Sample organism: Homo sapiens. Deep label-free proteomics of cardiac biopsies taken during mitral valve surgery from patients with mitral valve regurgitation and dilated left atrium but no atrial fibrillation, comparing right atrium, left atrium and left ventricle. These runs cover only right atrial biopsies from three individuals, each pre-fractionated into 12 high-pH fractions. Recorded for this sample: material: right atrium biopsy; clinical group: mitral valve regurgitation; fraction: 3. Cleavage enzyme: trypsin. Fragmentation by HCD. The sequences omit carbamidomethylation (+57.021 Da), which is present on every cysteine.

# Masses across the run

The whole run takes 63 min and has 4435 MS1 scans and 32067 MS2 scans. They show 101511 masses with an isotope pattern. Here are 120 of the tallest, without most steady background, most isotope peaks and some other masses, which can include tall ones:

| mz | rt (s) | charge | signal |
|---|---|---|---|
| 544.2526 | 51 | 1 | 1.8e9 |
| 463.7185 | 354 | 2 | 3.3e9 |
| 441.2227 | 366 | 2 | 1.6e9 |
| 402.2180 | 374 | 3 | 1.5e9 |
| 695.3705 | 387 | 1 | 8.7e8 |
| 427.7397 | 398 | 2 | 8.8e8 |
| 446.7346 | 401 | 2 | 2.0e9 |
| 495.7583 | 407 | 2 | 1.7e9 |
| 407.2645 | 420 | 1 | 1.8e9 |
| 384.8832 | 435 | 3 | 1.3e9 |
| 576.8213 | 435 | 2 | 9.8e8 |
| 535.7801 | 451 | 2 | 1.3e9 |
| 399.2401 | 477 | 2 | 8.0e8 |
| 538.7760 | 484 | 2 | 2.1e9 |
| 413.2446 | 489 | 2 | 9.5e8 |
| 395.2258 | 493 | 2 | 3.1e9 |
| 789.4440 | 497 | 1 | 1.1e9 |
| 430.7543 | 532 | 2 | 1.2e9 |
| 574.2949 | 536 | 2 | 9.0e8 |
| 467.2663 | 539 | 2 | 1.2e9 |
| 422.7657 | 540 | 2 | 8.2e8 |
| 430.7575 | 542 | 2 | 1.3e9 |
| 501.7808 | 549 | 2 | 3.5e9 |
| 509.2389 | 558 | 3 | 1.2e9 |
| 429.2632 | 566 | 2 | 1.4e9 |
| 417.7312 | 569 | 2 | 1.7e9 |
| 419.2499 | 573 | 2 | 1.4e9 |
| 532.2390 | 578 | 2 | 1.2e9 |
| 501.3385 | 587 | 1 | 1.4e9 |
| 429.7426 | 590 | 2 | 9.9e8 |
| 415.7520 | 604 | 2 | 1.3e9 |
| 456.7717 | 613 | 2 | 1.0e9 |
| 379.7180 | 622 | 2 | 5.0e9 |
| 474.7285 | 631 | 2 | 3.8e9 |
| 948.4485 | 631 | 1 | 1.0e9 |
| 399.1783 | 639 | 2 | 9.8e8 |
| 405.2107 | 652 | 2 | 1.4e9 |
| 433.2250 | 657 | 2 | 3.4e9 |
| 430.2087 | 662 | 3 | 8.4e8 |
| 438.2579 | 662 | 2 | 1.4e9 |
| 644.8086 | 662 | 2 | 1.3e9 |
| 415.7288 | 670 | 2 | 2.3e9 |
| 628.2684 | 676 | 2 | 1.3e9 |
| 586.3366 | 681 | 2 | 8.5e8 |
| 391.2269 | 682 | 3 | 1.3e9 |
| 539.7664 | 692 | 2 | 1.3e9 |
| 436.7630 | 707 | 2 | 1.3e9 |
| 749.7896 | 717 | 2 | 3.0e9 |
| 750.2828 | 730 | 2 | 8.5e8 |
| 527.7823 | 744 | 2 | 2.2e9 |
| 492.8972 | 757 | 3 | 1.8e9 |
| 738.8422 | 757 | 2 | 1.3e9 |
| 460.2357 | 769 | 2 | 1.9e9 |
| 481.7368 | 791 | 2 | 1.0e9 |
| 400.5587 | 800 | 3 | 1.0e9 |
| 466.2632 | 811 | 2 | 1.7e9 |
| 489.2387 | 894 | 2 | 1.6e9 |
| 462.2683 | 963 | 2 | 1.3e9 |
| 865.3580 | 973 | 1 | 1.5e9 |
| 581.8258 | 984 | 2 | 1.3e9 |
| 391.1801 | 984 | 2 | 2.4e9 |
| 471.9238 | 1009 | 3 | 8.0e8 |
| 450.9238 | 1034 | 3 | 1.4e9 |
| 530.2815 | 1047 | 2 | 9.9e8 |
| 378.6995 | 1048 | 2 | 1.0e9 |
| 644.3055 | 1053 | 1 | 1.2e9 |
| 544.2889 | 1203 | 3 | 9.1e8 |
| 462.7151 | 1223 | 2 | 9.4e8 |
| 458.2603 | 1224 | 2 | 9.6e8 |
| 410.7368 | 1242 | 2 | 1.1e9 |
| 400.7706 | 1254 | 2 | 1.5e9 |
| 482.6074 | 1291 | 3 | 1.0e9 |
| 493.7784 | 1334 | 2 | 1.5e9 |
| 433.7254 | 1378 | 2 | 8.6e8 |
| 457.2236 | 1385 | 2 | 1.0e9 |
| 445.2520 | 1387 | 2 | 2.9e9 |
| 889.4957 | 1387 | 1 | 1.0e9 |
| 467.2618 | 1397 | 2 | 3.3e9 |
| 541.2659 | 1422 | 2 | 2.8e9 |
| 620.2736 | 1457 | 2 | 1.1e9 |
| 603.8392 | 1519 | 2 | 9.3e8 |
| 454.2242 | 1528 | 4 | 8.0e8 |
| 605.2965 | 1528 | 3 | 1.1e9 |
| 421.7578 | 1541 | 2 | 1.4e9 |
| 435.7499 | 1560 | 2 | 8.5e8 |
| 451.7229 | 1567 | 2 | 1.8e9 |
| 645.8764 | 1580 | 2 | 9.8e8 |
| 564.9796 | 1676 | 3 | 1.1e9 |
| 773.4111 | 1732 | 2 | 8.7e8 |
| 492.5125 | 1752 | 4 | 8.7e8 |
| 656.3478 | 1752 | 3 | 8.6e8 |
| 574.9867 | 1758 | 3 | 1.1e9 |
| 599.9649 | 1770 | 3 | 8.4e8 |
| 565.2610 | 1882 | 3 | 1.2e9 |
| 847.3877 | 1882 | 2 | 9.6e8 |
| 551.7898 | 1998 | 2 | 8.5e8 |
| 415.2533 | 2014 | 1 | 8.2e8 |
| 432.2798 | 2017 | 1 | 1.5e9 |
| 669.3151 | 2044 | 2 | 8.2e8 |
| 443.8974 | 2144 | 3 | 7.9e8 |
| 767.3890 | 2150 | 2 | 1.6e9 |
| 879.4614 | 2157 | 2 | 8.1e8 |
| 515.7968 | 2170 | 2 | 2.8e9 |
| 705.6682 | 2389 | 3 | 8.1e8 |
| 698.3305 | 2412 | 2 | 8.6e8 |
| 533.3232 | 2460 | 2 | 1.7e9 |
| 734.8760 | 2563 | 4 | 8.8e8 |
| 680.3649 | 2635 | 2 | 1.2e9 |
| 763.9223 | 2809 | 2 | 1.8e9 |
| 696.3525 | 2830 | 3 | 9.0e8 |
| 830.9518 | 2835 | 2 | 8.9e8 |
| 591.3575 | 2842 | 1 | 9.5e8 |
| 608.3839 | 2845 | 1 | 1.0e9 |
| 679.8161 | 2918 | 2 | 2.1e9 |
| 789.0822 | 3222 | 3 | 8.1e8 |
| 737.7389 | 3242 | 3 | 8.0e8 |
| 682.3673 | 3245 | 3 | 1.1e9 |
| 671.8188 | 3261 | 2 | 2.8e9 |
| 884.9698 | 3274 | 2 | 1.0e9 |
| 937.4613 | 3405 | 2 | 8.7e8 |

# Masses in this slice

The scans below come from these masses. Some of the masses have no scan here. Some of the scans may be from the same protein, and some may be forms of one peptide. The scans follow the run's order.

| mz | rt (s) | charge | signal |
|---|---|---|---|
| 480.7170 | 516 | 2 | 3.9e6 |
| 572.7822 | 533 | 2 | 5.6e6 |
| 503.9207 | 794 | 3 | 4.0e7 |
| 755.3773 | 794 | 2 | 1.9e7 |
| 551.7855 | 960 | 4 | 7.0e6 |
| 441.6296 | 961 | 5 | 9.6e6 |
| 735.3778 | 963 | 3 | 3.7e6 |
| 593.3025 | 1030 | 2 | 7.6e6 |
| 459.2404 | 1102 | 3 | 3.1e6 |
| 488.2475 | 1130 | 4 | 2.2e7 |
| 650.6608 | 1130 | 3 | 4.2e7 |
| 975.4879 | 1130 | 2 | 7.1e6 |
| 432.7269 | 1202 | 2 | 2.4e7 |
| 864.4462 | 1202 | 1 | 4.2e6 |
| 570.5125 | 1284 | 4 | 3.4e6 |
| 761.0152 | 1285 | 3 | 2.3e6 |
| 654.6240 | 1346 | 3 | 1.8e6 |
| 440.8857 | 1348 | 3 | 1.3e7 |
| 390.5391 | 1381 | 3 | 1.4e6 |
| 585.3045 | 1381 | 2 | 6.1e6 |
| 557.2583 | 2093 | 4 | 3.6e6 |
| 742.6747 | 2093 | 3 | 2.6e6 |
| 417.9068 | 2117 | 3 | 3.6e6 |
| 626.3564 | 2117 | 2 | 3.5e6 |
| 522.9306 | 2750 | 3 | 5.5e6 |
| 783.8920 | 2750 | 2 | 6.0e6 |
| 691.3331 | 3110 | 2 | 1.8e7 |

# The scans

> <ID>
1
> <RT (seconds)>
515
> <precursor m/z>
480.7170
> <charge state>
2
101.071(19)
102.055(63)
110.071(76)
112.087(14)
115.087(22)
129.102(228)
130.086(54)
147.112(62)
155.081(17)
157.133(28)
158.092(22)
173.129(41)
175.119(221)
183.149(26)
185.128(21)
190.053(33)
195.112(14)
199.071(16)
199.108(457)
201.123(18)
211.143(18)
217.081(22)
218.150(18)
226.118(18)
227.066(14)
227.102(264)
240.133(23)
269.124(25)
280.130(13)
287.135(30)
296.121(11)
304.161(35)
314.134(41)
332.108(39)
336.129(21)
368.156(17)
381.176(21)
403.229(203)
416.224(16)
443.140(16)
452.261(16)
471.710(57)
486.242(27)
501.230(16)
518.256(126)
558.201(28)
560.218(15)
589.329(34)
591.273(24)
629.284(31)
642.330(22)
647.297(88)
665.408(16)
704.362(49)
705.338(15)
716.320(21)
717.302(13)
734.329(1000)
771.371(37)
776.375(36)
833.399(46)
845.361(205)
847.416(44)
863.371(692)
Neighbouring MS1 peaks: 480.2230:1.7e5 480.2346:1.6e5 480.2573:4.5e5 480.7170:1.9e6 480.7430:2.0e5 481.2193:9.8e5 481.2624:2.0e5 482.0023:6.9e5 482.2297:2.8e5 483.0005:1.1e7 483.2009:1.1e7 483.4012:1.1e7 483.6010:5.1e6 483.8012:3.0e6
Top candidate: PESEDVER (99%)
Annotated peaks: immonium E = 102.055, immonium R-NH3 = 112.087, y1-NH3+ = 158.092, y1+ = 175.119, int. ES-H2O = 199.071, a2+ = 199.108, int. ES = 217.081, b2+ = 227.102, y2-NH3+ = 287.135, b3-H2O+ = 296.121, y2+ = 304.161, b3+ = 314.134, int. SED = 332.108, y3+ = 403.229, precursor-H2O++ = 471.710, y4-NH3+ = 501.230, y4+ = 518.256, b5+ = 558.201, y5-H2O+ = 629.284, y5+ = 647.297, y6-H2O+ = 716.320, y6-NH3+ = 717.302, y6+ = 734.329, y7-H2O+ = 845.361, y7+ = 863.371

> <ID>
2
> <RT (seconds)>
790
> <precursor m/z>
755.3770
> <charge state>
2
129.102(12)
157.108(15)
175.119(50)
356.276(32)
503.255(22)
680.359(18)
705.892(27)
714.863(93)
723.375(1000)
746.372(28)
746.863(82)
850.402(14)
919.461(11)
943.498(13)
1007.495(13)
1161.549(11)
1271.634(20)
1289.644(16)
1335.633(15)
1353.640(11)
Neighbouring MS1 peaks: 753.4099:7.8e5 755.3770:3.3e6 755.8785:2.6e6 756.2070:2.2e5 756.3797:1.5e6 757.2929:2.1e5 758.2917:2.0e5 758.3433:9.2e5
Top candidate: RKVM(+15.99)EAFEQAER (90%)
Annotated peaks: y1-H2O+ = 157.108, y1+ = 175.119, a3+ = 356.276, y4+ = 503.255, precursor-CH4SO++ = 723.375, precursor-H2O++ = 746.372, precursor-NH3++ = 746.863, y7+ = 850.402, b8-CH4SO+ = 943.498, b8+ = 1007.495, y10-CH4SO+ = 1161.549, b11-CH4SO+ = 1271.634, y11-CH4SO+ = 1289.644, b11+ = 1335.633, y11+ = 1353.640

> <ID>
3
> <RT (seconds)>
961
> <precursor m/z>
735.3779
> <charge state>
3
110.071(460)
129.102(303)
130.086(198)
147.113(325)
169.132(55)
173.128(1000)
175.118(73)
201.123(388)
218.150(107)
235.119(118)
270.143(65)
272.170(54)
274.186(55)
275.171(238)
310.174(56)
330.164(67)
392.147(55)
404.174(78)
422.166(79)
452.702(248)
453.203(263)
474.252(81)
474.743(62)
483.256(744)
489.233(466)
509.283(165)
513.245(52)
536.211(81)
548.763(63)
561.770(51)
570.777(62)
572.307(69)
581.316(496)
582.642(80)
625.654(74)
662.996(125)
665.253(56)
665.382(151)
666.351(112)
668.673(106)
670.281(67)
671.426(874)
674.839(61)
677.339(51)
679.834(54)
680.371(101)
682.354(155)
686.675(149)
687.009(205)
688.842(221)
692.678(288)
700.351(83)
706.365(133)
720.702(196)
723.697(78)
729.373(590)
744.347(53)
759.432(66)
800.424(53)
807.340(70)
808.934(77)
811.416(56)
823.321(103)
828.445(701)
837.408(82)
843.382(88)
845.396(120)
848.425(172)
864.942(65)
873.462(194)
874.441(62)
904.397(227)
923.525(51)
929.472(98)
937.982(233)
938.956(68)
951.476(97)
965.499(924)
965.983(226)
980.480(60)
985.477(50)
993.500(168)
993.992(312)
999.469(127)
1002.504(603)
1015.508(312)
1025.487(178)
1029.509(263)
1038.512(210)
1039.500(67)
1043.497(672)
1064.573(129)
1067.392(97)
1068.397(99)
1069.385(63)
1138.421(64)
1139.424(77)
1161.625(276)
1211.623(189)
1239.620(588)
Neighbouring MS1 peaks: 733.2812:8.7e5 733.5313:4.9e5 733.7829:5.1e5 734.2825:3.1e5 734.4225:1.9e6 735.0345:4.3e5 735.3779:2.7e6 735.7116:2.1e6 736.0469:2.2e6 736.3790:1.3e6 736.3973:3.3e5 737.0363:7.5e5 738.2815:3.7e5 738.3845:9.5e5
Top candidate: SLEEERTPTPVHYRPHGAK (99%)
Annotated peaks: immonium H = 110.071, y1-H2O+ = 129.102, y1-NH3+ = 130.086, y1+ = 147.113, a2+ = 173.128, b2+ = 201.123, y2+ = 218.150, int. PH = 235.119, y3+ = 275.171, b3+ = 330.164, y8-NH3++ = 474.743, y8++ = 483.256, y5+ = 509.283, b9-H2O++ = 513.245, b10-H2O++ = 561.770, b10++ = 570.777, y10++ = 581.316, y16+++ = 625.654, y6+ = 665.382, y17+++ = 668.673, b12-H2O++ = 679.834, y12++ = 680.371, b12++ = 688.842, y18+++ = 706.365, precursor-H2O+++ = 729.373, b6+ = 744.347, y14-NH3++ = 800.424, y14++ = 808.934, y7-NH3+ = 811.416, y7+ = 828.445, b7+ = 845.396, b14++ = 848.425, y15-NH3++ = 864.942, y15++ = 873.462, y16-NH3++ = 929.472, y16++ = 937.982, y8+ = 965.499, b17-NH3++ = 985.477, y17-H2O++ = 993.500, b17++ = 993.992, y17++ = 1002.504, a9+ = 1015.508, b9-H2O+ = 1025.487, b18++ = 1029.509, b9+ = 1043.497, y9+ = 1064.573, y10+ = 1161.625, a11+ = 1211.623, b11+ = 1239.620

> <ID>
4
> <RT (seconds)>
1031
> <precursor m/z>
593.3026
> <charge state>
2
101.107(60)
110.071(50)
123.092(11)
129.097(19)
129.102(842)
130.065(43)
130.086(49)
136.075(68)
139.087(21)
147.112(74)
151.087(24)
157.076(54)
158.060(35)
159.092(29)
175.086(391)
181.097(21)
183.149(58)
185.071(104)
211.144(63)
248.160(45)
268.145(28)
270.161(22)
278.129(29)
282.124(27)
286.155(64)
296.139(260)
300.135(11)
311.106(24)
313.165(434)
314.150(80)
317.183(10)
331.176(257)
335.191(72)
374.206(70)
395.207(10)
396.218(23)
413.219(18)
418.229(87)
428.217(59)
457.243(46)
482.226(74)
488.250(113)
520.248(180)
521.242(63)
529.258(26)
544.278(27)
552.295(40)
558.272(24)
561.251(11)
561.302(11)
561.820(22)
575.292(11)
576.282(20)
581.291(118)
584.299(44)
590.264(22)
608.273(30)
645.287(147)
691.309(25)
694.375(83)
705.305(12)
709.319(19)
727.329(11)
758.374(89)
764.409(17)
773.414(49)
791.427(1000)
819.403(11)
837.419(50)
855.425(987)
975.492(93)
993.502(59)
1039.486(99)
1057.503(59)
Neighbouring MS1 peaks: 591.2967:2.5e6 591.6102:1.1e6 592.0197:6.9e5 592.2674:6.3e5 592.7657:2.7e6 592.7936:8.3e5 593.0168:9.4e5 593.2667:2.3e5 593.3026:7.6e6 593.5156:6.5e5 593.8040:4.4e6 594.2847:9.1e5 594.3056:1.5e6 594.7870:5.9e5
Top candidate: KW(+15.99)PLYM(+15.99)STK (90%)
Annotated peaks: a1+ = 101.107, y1-H2O+ = 129.102, y1-NH3+ = 130.086, immonium Y = 136.075, y1+ = 147.112, immonium W = 159.092, int. PL-CO = 183.149, int. PL = 211.144, y2+ = 248.160, int. W(+15.99)P = 300.135, int. YM(+15.99) = 311.106, b2-H2O+ = 313.165, b2-NH3+ = 314.150, y3-H2O+ = 317.183, b2+ = 331.176, y3+ = 335.191, int. PLY = 374.206, y7-CH4SO++ = 396.218, int. W(+15.99)PL = 413.219, y4-CH4SO+ = 418.229, y7++ = 428.217, y4+ = 482.226, b8++ = 520.248, int. PLYM(+15.99) = 521.242, y8++ = 529.258, precursor-CH4SO++ = 561.302, int. W(+15.99)PLY = 576.282, y5-CH4SO+ = 581.291, precursor-H2O++ = 584.299, int. PLYM(+15.99)S = 608.273, y5+ = 645.287, y6-CH4SO+ = 694.375, int. PLYM(+15.99)ST = 709.319, y6+ = 758.374, y7-CH4SO+ = 791.427, y7-H2O+ = 837.419, y7+ = 855.425, b8-CH4SO+ = 975.492, y8-CH4SO+ = 993.502, b8+ = 1039.486, y8+ = 1057.503

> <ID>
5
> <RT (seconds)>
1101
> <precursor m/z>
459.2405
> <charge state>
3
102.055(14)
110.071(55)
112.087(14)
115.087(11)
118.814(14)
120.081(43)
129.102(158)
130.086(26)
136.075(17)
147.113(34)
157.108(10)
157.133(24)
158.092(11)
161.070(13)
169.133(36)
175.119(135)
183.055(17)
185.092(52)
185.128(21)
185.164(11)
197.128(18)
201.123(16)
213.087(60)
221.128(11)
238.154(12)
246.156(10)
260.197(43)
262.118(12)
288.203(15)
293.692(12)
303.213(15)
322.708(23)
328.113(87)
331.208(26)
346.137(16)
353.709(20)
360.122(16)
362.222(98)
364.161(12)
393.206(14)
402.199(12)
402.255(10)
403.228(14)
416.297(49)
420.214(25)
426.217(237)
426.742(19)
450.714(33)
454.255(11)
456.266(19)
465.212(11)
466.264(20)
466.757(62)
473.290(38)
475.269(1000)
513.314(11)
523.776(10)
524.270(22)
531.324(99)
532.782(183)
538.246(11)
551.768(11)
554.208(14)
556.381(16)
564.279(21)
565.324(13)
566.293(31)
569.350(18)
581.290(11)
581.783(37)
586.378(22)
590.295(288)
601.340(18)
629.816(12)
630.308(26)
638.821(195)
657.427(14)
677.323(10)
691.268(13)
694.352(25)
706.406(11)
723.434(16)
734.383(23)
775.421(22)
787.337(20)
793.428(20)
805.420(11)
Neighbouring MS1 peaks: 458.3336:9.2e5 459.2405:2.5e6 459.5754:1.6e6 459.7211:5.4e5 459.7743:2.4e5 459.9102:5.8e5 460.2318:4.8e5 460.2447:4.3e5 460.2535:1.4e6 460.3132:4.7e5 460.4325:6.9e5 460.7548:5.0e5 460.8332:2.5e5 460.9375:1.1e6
Top candidate: VPDDPEHLAARR (99%)
Annotated peaks: immonium E = 102.055, immonium H = 110.071, immonium R-NH3 = 112.087, y1-H2O+ = 157.108, int. LA-CO = 157.133, y1-NH3+ = 158.092, a2+ = 169.133, y1+ = 175.119, int. PD-CO = 185.092, int. LA = 185.128, b2+ = 197.128, int. PD = 213.087, y5++ = 293.692, int. PDD = 328.113, y6-NH3++ = 353.709, y6++ = 362.222, int. PEH = 364.161, y3+ = 402.255, y11+++ = 426.217, y7++ = 426.742, y4-NH3+ = 456.266, y8-H2O++ = 466.264, y8-NH3++ = 466.757, y4+ = 473.290, y8++ = 475.269, y9-H2O++ = 523.776, y9-NH3++ = 524.270, y9++ = 532.782, int. PDDPE = 554.208, y5-NH3+ = 569.350, y10-H2O++ = 581.290, y10-NH3++ = 581.783, y5+ = 586.378, y10++ = 590.295, y11-H2O++ = 629.816, y11-NH3++ = 630.308, y11++ = 638.821, int. PDDPEH = 691.268, y6-NH3+ = 706.406, y6+ = 723.434

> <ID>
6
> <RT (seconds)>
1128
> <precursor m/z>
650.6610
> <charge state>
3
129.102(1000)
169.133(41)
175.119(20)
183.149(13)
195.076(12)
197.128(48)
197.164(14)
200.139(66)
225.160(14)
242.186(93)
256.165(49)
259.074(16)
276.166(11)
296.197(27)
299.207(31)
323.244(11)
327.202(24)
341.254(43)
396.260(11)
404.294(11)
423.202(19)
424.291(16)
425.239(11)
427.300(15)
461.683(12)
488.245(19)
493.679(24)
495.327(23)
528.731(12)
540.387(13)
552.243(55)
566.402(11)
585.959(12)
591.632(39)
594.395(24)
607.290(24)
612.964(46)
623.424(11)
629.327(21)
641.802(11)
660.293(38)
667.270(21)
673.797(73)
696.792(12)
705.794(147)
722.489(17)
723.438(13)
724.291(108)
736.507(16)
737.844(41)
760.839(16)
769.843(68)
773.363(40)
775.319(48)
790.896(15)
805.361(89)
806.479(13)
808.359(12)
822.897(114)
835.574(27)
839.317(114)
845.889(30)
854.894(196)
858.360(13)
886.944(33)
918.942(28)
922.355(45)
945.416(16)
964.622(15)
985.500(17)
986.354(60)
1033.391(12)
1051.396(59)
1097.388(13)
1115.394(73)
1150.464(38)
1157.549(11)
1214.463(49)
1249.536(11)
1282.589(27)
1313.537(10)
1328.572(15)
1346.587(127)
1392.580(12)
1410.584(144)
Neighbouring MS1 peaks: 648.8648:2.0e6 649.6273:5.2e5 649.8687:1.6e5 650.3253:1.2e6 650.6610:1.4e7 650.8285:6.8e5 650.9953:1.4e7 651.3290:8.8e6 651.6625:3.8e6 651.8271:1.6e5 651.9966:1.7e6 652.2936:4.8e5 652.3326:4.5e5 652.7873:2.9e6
Top candidate: IKVAKPVVEM(+15.99)DGDEM(+15.99)TR (99%)
Annotated peaks: y1+ = 175.119, b2-NH3+ = 225.160, b2+ = 242.186, y2+ = 276.166, int. PVV = 296.197, int. KVA = 299.207, b3-H2O+ = 323.244, b3+ = 341.254, int. VAKP = 396.260, y3+ = 423.202, int. KPVV = 424.291, int. PVVE = 425.239, int. KVAK = 427.300, y8-CH4SO++ = 461.683, y4-CH4SO+ = 488.245, y8++ = 493.679, b5+ = 540.387, y4+ = 552.243, y16+++ = 612.964, precursor-CH4SO+++ = 629.327, y6-CH4SO+ = 660.293, y5+ = 667.270, y12-CH4SO++ = 673.797, y12-H2O++ = 696.792, y12++ = 705.794, y6+ = 724.291, b7+ = 736.507, y13-CH4SO++ = 737.844, y13-H2O++ = 760.839, y13++ = 769.843, y14-CH4SO++ = 773.363, y7-CH4SO+ = 775.319, y14++ = 805.361, y15-CH4SO++ = 822.897, b8+ = 835.574, y7+ = 839.317, y15-H2O++ = 845.889, y15++ = 854.894, y16-CH4SO++ = 886.944, y16++ = 918.942, y8-CH4SO+ = 922.355, b9+ = 964.622, y8+ = 986.354, y9-CH4SO+ = 1051.396, y9-H2O+ = 1097.388, y9+ = 1115.394, y10-CH4SO+ = 1150.464, y10+ = 1214.463, y11-CH4SO+ = 1249.536, y11+ = 1313.537, y12-CH4SO+ = 1346.587, y12-H2O+ = 1392.580, y12+ = 1410.584

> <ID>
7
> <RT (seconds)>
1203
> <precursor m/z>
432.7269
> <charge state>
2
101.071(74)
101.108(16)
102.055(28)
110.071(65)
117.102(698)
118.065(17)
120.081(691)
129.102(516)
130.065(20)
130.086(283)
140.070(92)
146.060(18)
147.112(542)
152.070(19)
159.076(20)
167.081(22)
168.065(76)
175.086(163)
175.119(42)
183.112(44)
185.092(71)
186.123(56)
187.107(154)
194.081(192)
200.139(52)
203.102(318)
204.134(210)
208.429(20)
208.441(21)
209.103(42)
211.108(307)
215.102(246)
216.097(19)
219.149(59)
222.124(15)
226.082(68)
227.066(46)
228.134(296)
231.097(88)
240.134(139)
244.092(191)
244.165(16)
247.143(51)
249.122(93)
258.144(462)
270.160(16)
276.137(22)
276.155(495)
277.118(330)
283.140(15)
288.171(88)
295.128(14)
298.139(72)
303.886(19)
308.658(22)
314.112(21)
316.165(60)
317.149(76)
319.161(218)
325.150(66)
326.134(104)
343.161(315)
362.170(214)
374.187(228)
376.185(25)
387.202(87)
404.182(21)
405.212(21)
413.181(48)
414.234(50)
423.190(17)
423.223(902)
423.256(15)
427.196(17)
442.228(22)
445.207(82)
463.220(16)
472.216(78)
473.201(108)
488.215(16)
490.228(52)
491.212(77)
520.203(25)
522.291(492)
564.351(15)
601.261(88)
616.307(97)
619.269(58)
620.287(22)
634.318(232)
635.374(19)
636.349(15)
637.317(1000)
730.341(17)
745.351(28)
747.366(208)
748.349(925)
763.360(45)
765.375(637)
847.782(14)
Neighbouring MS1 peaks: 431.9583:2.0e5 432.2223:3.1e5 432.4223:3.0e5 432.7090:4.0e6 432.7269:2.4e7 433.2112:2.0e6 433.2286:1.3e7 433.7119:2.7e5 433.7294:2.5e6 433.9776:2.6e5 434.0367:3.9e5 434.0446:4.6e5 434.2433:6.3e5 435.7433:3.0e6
Top candidate: VQDVFEK (99%)
Annotated peaks: immonium Q = 101.071, immonium K = 101.108, immonium E = 102.055, immonium F = 120.081, y1-H2O+ = 129.102, y1-NH3+ = 130.086, y1+ = 147.112, int. DV-CO = 187.107, a2+ = 200.139, b2-NH3+ = 211.108, int. DV = 215.102, int. QD-CO = 216.097, int. VF-CO = 219.149, b2+ = 228.134, int. QD = 244.092, int. VF = 247.143, int. FE-CO = 249.122, y2-H2O+ = 258.144, y2+ = 276.155, int. FE = 277.118, y5++ = 319.161, b3-H2O+ = 325.150, b3-NH3+ = 326.134, b3+ = 343.161, int. DVF = 362.170, y6-H2O++ = 374.187, int. VFE = 376.185, y3-H2O+ = 405.212, a4+ = 414.234, y3+ = 423.223, b4+ = 442.228, int. QDVF = 490.228, int. DVFE = 491.212, y4+ = 522.291, y5-NH3+ = 620.287, y5+ = 637.317, y6-H2O+ = 747.366, y6-NH3+ = 748.349, y6+ = 765.375

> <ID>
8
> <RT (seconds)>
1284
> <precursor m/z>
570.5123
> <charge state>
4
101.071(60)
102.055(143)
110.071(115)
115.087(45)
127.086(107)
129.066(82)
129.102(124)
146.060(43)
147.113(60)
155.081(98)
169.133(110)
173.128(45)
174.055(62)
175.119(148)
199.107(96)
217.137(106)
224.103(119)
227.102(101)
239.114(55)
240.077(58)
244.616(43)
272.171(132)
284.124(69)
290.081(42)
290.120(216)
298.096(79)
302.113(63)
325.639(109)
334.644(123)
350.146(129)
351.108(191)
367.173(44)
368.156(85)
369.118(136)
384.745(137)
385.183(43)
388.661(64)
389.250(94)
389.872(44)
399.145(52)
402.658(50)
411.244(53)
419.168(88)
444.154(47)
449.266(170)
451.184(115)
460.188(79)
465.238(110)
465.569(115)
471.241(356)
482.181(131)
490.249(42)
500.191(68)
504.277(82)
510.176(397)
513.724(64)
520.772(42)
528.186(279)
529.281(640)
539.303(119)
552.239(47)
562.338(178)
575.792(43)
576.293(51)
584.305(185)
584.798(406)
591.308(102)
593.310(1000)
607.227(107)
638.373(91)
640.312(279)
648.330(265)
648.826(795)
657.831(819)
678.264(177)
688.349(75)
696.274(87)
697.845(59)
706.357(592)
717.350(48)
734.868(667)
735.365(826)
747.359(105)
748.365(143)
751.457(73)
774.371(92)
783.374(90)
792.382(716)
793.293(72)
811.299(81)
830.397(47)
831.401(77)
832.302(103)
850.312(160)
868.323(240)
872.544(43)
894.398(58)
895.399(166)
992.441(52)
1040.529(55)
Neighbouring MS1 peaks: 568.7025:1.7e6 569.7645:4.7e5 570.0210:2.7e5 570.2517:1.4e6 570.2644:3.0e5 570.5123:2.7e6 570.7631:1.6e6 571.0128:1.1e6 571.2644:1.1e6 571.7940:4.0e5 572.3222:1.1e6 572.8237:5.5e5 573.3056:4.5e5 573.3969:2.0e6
Top candidate: ETHCPADGPEQCELVQRPR (99%)
Annotated peaks: immonium Q = 101.071, a1+ = 102.055, immonium H = 110.071, int. GP-CO = 127.086, int. GP = 155.081, y1+ = 175.119, int. PE-CO = 199.107, int. PE = 227.102, int. TH = 239.114, y2+ = 272.171, int. PAD = 284.124, int. CE = 290.081, int. HC = 298.096, b3-H2O+ = 350.146, b3+ = 368.156, y6++ = 384.745, int. THC = 399.145, y3-NH3+ = 411.244, int. CPAD = 444.154, y7++ = 449.266, y11+++ = 471.241, y12+++ = 490.249, a4+ = 500.191, b4-H2O+ = 510.176, y8-NH3++ = 520.772, b4+ = 528.186, y8++ = 529.281, y4-NH3+ = 539.303, y9-H2O++ = 584.305, y9-NH3++ = 584.798, y9++ = 593.310, b5-H2O+ = 607.227, y5-NH3+ = 638.373, y10-H2O++ = 648.826, y10++ = 657.831, b6-H2O+ = 678.264, b6+ = 696.274, y11-NH3++ = 697.845, y11++ = 706.357, y12++ = 734.868, y12++ isotope = 735.365, y6-NH3+ = 751.457, y13-H2O++ = 783.374, y13++ = 792.382, b7-H2O+ = 793.293, b7+ = 811.299, b8-H2O+ = 850.312, b8+ = 868.323, y8-NH3+ = 1040.529

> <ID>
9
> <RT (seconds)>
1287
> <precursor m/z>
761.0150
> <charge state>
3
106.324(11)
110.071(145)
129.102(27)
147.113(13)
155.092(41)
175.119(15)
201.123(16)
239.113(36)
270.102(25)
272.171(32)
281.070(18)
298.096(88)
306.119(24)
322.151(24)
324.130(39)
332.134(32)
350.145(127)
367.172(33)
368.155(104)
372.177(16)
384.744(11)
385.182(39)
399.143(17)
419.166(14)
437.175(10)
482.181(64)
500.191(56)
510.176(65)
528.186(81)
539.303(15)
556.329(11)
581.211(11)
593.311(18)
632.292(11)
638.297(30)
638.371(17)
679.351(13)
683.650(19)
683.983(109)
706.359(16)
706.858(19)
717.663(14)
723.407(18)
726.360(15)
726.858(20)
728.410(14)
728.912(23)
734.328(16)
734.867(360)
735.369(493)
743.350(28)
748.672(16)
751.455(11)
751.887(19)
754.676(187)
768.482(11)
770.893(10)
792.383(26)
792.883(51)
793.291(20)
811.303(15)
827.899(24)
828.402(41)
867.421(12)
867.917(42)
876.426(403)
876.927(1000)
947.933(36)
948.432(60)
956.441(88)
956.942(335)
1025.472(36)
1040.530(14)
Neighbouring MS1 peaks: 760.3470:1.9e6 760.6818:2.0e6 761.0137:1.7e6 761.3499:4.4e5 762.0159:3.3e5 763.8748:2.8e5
Top candidate: ETHCPADGPEQCELVQRPR picked at isotope +2 (99%)
Annotated peaks: immonium H = 110.071, y1+ = 175.119, y2+ = 272.171, b3-H2O+ = 350.145, b3+ = 368.155, y6++ = 384.744, int. THC = 399.143, a4+ = 500.191, b4-H2O+ = 510.176, b4+ = 528.186, y4-NH3+ = 539.303, y4+ = 556.329, y9++ = 593.311, y5-NH3+ = 638.371, y17+++ = 683.650, y17+++ isotope = 683.983, y11++ = 706.359, y11++ isotope = 706.858, y12-NH3++ = 726.360, y12-NH3++ isotope = 726.858, y12++ = 734.867, y12++ isotope = 735.369, y6-NH3+ = 751.455, precursor-NH3+++ = 754.676, y6+ = 768.482, y13++ = 792.383, y13++ isotope = 792.883, b7-H2O+ = 793.291, b7+ = 811.303, y14++ = 827.899, y14++ isotope = 828.402, y15-H2O++ = 867.421, y15-NH3++ = 867.917, y15++ = 876.426, y15++ isotope = 876.927, y16-NH3++ = 947.933, y16-NH3++ isotope = 948.432, y16++ = 956.441, y16++ isotope = 956.942, y8-NH3+ = 1040.530

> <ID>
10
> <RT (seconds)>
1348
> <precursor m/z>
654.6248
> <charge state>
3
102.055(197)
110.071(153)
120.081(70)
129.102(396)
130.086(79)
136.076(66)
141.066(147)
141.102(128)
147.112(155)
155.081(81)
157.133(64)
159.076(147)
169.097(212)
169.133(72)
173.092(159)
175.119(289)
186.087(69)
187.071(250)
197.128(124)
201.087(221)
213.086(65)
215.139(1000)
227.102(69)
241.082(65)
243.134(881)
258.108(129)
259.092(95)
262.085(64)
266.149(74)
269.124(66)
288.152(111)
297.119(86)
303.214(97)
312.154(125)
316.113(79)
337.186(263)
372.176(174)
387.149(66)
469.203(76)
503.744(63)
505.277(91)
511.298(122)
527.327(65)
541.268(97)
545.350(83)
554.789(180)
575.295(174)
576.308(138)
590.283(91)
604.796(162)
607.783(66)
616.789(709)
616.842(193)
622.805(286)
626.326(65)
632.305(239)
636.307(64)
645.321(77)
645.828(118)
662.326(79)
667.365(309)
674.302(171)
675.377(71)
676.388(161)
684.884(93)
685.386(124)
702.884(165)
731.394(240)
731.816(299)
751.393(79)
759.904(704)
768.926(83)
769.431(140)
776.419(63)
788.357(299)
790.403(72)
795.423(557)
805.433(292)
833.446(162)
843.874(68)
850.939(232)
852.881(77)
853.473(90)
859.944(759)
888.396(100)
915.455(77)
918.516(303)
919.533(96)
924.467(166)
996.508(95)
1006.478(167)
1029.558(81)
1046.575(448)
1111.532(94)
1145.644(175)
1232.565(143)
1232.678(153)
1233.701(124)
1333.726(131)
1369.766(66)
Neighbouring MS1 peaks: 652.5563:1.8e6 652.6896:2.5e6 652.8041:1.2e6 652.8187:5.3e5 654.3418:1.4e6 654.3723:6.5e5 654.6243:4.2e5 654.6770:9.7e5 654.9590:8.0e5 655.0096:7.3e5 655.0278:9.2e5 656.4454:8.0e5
Top candidate: ADAELDDPESEDVERGSK (99%)
Annotated peaks: immonium E = 102.055, y1-H2O+ = 129.102, y1-NH3+ = 130.086, y1+ = 147.112, a2+ = 159.076, b2+ = 187.071, b3+ = 258.108, b4+ = 387.149, y9++ = 503.744, y5+ = 576.308, y11-H2O++ = 607.783, y11++ = 616.789, y12++ = 674.302, y6+ = 675.377, y13++ = 731.816, y14++ = 788.357, y7+ = 790.403, y15-H2O++ = 843.874, y15++ = 852.881, y16++ = 888.396, y9+ = 1006.478, y11+ = 1232.565

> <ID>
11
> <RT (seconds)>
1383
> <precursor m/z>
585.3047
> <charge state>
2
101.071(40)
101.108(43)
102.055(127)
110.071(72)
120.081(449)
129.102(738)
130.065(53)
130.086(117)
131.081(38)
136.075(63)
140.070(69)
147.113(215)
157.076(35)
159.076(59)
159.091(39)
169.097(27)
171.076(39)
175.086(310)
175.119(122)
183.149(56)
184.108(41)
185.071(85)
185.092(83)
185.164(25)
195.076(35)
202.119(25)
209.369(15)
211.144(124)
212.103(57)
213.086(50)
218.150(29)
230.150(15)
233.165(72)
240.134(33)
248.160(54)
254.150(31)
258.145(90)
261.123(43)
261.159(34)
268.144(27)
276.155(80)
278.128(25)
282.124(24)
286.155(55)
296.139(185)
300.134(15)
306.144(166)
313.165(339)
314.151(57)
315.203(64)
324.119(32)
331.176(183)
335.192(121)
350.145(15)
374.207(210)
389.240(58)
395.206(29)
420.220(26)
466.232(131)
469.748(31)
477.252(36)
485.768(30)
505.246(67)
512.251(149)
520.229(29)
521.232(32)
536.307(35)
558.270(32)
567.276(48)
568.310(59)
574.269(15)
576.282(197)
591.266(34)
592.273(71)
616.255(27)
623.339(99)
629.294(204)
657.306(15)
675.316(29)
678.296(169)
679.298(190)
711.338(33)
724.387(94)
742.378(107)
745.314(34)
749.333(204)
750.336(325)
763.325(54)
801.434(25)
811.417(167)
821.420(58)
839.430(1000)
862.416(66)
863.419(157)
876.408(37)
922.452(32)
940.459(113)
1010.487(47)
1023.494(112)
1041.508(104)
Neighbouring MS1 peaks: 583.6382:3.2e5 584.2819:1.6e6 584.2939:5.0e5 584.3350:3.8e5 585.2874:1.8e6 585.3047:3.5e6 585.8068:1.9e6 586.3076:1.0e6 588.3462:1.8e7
Relative to scan 4, this peptide measures about 16.00 Da lighter. Shared peaks include that scan's b2+, y1+, y2+ and y3+. Moved by the same mass, divided by the ion's charge: scan 4's b8+ to 1023.494, b8++ to 512.251, y4+ to 466.232, y5+ to 629.294, y6+ to 742.378.
Top candidate: KW(+15.99)PLYMSTK (90%)
Annotated peaks: a1+ = 101.108, y1-H2O+ = 129.102, y1-NH3+ = 130.086, immonium Y = 136.075, y1+ = 147.113, immonium W = 159.091, y2-H2O+ = 230.150, y2+ = 248.160, y5-H2O++ = 306.144, b2-H2O+ = 313.165, b2-NH3+ = 314.151, b2+ = 331.176, y3+ = 335.192, int. PLY = 374.207, y7++ = 420.220, y4+ = 466.232, int. PLYM = 505.246, b8++ = 512.251, int. W(+15.99)PLY = 576.282, y5+ = 629.294, y6+ = 742.378, y7-H2O+ = 821.420, y7+ = 839.430, b7+ = 922.452, b8+ = 1023.494, y8+ = 1041.508

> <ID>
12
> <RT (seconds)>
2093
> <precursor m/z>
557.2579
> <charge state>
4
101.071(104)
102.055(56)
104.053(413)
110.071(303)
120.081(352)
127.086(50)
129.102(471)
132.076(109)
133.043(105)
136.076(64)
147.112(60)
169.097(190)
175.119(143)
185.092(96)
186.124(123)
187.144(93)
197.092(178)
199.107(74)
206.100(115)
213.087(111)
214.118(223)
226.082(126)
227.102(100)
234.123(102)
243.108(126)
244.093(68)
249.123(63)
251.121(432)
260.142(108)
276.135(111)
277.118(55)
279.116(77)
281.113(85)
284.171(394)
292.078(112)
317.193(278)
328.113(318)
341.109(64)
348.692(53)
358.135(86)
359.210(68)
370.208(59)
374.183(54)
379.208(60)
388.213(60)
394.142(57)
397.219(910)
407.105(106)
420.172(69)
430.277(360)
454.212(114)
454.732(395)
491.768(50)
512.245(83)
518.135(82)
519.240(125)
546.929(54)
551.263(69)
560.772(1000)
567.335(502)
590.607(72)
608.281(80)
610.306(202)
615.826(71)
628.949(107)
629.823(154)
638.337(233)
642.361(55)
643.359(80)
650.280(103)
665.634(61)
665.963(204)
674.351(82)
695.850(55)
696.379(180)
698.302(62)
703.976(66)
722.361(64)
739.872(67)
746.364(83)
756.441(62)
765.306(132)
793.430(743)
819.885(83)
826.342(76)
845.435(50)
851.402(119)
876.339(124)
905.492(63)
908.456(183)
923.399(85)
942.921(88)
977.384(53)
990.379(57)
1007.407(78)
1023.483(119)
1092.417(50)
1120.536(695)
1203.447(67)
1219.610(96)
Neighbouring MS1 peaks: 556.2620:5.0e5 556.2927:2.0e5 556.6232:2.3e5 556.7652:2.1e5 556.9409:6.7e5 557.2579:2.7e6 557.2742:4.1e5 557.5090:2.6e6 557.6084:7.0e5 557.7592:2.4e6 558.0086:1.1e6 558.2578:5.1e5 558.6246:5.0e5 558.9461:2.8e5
Top candidate: VNQDMCMKVPDDPEHLAAR (99%)
Annotated peaks: immonium Q = 101.071, immonium E = 102.055, immonium M = 104.053, immonium H = 110.071, immonium C(cam) = 133.043, y1+ = 175.119, int. PD-CO = 185.092, a2+ = 186.124, b2-NH3+ = 197.092, int. PE-CO = 199.107, int. PD = 213.087, b2+ = 214.118, int. PE = 227.102, int. NQ = 243.108, int. QD = 244.093, int. MK = 260.142, y5++ = 284.171, int. MC = 292.078, y3+ = 317.193, int. PDD = 328.113, y6++ = 348.692, int. NQD = 358.135, int. MKV = 359.210, y10+++ = 374.183, y7-H2O++ = 388.213, y7++ = 397.219, int. DMC = 407.105, int. CMK = 420.172, y4+ = 430.277, y8++ = 454.732, y9++ = 512.245, int. CMKV = 519.240, y14+++ = 546.929, y10++ = 560.772, y5+ = 567.335, y15+++ = 590.607, y11++ = 610.306, y16+++ = 628.949, y12++ = 674.351, y6+ = 696.379, y13++ = 739.872, y7+ = 793.430, y14++ = 819.885, y8+ = 908.456, y16++ = 942.921, b8-NH3+ = 990.379, b8+ = 1007.407, y9+ = 1023.483, y10+ = 1120.536, y11+ = 1219.610

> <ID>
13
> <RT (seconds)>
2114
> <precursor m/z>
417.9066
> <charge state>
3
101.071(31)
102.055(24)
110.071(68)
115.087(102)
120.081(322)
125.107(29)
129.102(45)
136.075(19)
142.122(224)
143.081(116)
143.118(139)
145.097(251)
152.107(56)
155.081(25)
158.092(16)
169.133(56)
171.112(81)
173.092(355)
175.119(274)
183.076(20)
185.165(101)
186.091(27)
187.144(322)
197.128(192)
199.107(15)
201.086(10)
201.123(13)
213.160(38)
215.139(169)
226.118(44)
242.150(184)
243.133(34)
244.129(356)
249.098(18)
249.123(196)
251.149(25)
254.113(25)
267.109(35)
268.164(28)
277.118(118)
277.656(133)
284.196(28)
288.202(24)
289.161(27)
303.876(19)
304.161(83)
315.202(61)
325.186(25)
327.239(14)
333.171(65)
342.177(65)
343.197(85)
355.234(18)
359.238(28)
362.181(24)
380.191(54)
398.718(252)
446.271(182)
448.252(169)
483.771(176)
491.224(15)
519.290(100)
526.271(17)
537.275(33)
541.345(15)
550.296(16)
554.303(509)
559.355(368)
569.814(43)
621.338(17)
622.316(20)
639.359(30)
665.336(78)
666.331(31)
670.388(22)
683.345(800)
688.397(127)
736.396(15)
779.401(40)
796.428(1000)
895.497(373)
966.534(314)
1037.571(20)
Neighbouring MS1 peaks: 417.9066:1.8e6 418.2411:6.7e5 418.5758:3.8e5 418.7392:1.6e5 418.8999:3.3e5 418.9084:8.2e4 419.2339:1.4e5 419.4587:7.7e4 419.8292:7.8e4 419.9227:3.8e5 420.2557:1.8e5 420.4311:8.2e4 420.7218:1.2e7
Top candidate: ITAAVIEHLER (99%)
Annotated peaks: immonium E = 102.055, immonium H = 110.071, int. AA-CO = 115.087, int. AA = 143.081, int. AV-CO = 143.118, int. TA-CO = 145.097, int. TA-H2O = 155.081, y1-NH3+ = 158.092, int. AV = 171.112, int. TA = 173.092, y1+ = 175.119, int. VI-CO = 185.165, a2+ = 187.144, b2-H2O+ = 197.128, int. VI = 213.160, b2+ = 215.139, int. TAA-H2O = 226.118, int. AAV = 242.150, int. IE = 243.133, int. TAA = 244.129, int. EH-H2O = 249.098, int. HL = 251.149, int. EH = 267.109, b3-H2O+ = 268.164, y4++ = 277.656, int. AVI = 284.196, y2+ = 304.161, y5-H2O++ = 333.171, y5++ = 342.177, int. TAAV = 343.197, int. AAVI = 355.234, int. IEH-H2O = 362.181, int. IEH = 380.191, y6++ = 398.718, y7++ = 448.252, y8++ = 483.771, y9++ = 519.290, y4-NH3+ = 537.275, y4+ = 554.303, y10++ = 569.814, y5-H2O+ = 665.336, y5+ = 683.345, y6-NH3+ = 779.401, y6+ = 796.428, y7+ = 895.497, y8+ = 966.534, y9+ = 1037.571
Looks chimeric with: FEISAIR (2+), giving b2+ = 277.118, y2+ = 288.202, y3+ = 359.238, y4+ = 446.271, y5+ = 559.355, y6+ = 688.397

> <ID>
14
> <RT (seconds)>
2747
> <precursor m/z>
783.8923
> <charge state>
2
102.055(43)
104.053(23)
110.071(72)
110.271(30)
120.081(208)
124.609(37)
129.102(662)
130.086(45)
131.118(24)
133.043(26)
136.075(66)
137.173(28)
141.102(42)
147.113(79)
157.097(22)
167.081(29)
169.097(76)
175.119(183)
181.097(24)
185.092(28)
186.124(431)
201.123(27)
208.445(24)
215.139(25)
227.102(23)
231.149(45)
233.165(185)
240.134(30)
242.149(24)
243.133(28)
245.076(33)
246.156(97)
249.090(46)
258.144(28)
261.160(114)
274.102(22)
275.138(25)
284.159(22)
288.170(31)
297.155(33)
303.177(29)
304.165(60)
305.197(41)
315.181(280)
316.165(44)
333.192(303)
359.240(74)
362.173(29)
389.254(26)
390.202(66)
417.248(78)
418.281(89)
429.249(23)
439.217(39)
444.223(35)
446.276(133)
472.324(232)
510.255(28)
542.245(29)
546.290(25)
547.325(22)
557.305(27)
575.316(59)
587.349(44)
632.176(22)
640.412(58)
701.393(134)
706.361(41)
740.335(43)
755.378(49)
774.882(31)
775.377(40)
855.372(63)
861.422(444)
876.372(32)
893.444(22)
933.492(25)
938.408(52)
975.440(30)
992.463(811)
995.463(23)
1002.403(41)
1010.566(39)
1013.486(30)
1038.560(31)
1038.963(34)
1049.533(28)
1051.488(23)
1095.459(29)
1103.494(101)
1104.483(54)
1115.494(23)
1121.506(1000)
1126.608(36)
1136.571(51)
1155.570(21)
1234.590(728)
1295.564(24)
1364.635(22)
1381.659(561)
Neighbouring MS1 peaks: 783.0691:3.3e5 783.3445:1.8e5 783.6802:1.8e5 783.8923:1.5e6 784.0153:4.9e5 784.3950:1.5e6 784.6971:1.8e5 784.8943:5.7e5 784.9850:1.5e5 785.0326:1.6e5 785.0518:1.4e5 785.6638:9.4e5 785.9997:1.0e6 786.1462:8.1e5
Top candidate: GKFLEMCNDLLAR (99%)
Annotated peaks: immonium E = 102.055, immonium M = 104.053, immonium F = 120.081, immonium C(cam) = 133.043, b2-NH3+ = 169.097, y1+ = 175.119, b2+ = 186.124, int. LE-CO = 215.139, int. FL-CO = 233.165, int. LE = 243.133, y2+ = 246.156, int. FL = 261.160, a3+ = 305.197, b3-H2O+ = 315.181, b3-NH3+ = 316.165, b3+ = 333.192, y3+ = 359.240, int. KFL = 389.254, int. FLE = 390.202, a4+ = 418.281, b4-NH3+ = 429.249, b4+ = 446.276, y4+ = 472.324, a5+ = 547.325, b5-H2O+ = 557.305, b5+ = 575.316, y5+ = 587.349, y6+ = 701.393, b6+ = 706.361, y12++ = 755.378, precursor-H2O++ = 774.882, precursor-NH3++ = 775.377, y7+ = 861.422, y8-NH3+ = 975.440, y8+ = 992.463, b9+ = 1095.459, y9-H2O+ = 1103.494, y9-NH3+ = 1104.483, y9+ = 1121.506, y10+ = 1234.590, y11-NH3+ = 1364.635, y11+ = 1381.659

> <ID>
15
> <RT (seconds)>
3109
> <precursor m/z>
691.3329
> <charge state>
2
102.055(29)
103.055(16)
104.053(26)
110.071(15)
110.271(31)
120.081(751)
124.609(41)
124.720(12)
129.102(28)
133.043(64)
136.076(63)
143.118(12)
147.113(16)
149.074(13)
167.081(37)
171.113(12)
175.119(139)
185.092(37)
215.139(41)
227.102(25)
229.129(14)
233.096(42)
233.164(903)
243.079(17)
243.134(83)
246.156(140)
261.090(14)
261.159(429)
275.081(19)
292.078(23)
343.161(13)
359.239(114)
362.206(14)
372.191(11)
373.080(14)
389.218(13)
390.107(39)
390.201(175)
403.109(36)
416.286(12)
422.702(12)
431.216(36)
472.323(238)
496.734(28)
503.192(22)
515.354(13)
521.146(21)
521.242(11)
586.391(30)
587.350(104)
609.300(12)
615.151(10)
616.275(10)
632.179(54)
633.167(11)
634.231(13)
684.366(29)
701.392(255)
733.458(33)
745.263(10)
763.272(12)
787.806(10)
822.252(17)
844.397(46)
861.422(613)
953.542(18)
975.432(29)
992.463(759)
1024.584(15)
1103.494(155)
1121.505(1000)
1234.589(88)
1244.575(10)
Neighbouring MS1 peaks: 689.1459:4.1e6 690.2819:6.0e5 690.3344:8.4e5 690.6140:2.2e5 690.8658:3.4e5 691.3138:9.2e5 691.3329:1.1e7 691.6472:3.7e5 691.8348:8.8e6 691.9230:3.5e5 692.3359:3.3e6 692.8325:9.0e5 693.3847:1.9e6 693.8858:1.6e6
Relative to scan 14, this peptide measures about 185.12 Da lighter. Recurring here: that scan's y3+, y4+, y5+, y6+, y7+, y8+, y9+ and y10+. Moved by the same mass: that scan's b4+ to 261.159 (b2+ here), b5+ to 390.201 (b3+ here), b6+ to 521.242 (b4+ here).
Top candidate: FLEMCNDLLAR (99%)
Annotated peaks: immonium E = 102.055, immonium M = 104.053, immonium F = 120.081, immonium C(cam) = 133.043, y1+ = 175.119, int. LE-CO = 215.139, y2-NH3+ = 229.129, int. EM-CO = 233.096, a2+ = 233.164, int. EM-H2O = 243.079, int. LE = 243.134, y2+ = 246.156, int. EM = 261.090, b2+ = 261.159, int. CN = 275.081, int. MC = 292.078, int. NDL = 343.161, y3+ = 359.239, a3+ = 362.206, b3-H2O+ = 372.191, int. CND = 390.107, b3+ = 390.201, y7-NH3++ = 422.702, y7++ = 431.216, y4+ = 472.323, y8++ = 496.734, int. CNDL = 503.192, int. MCND = 521.146, b4+ = 521.242, y5+ = 587.350, y6-NH3+ = 684.366, y6+ = 701.392, y7-NH3+ = 844.397, y7+ = 861.422, y8-NH3+ = 975.432, y8+ = 992.463, y9-H2O+ = 1103.494, y9+ = 1121.505, y10+ = 1234.589

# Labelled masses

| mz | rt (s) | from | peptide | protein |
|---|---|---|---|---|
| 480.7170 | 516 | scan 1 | PESEDVER | CACNA2D2 |
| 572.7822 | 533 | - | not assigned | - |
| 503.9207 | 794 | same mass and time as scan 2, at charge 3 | RKVM(+15.99)EAFEQAER | BCKDHA |
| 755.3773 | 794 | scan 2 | RKVM(+15.99)EAFEQAER | BCKDHA |
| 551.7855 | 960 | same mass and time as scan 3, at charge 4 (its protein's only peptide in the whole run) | SLEEERTPTPVHYRPHGAK | MRPL28 (rests on one peptide) |
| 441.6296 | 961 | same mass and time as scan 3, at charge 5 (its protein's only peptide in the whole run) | SLEEERTPTPVHYRPHGAK | MRPL28 (rests on one peptide) |
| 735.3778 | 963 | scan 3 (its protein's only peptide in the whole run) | SLEEERTPTPVHYRPHGAK | MRPL28 (rests on one peptide) |
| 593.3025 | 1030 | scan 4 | KW(+15.99)PLYM(+15.99)STK | IDH2 |
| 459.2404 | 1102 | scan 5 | VPDDPEHLAARR | CRYL1 |
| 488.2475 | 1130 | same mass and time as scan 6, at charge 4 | IKVAKPVVEM(+15.99)DGDEM(+15.99)TR | IDH2 |
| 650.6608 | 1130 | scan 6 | IKVAKPVVEM(+15.99)DGDEM(+15.99)TR | IDH2 |
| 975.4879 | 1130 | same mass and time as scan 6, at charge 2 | IKVAKPVVEM(+15.99)DGDEM(+15.99)TR | IDH2 |
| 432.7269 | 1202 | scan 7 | VQDVFEK | CACNA2D2 |
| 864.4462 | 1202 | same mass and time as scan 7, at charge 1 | VQDVFEK | CACNA2D2 |
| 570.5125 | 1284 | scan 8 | ETHCPADGPEQCELVQRPR | a variant or close relative of CACNA2D2 |
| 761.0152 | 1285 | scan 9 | ETHCPADGPEQCELVQRPR picked at isotope +2 | a variant or close relative of CACNA2D2 |
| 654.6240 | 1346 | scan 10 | ADAELDDPESEDVERGSK | CACNA2D2 |
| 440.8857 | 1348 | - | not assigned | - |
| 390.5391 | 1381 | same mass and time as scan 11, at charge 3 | KW(+15.99)PLYMSTK | IDH2 |
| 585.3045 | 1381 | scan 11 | KW(+15.99)PLYMSTK | IDH2 |
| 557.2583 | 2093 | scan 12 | VNQDMCMKVPDDPEHLAAR | CRYL1 |
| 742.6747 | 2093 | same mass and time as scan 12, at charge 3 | VNQDMCMKVPDDPEHLAAR | CRYL1 |
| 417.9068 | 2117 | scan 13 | ITAAVIEHLER | GATC |
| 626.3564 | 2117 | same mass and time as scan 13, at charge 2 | ITAAVIEHLER | GATC |
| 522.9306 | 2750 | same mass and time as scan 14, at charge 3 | GKFLEMCNDLLAR | HSPA4 |
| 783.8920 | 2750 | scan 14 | GKFLEMCNDLLAR | HSPA4 |
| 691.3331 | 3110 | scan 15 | FLEMCNDLLAR | HSPA4 |

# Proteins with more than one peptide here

- Scans 1, 7, 8, 9 and 10: 4 peptides of Voltage-dependent calcium channel subunit alpha-2/delta-2 (CACNA2D2, Q9NY47) or of its close relatives.
- Scans 4, 6 and 11: 2 peptides of Isocitrate dehydrogenase [NADP], mitochondrial (IDH2, P48735). These scans cover residues 44-60 and 243-251 of its 452 residues.
- Scans 5 and 12: 2 peptides of Lambda-crystallin homolog (CRYL1, Q9Y2S2). These scans cover residues 280-299 of its 319 residues.
- Scans 14 and 15: 2 peptides of Heat shock 70 kDa protein 4 (HSPA4, P34932). These scans cover residues 304-316 of its 840 residues.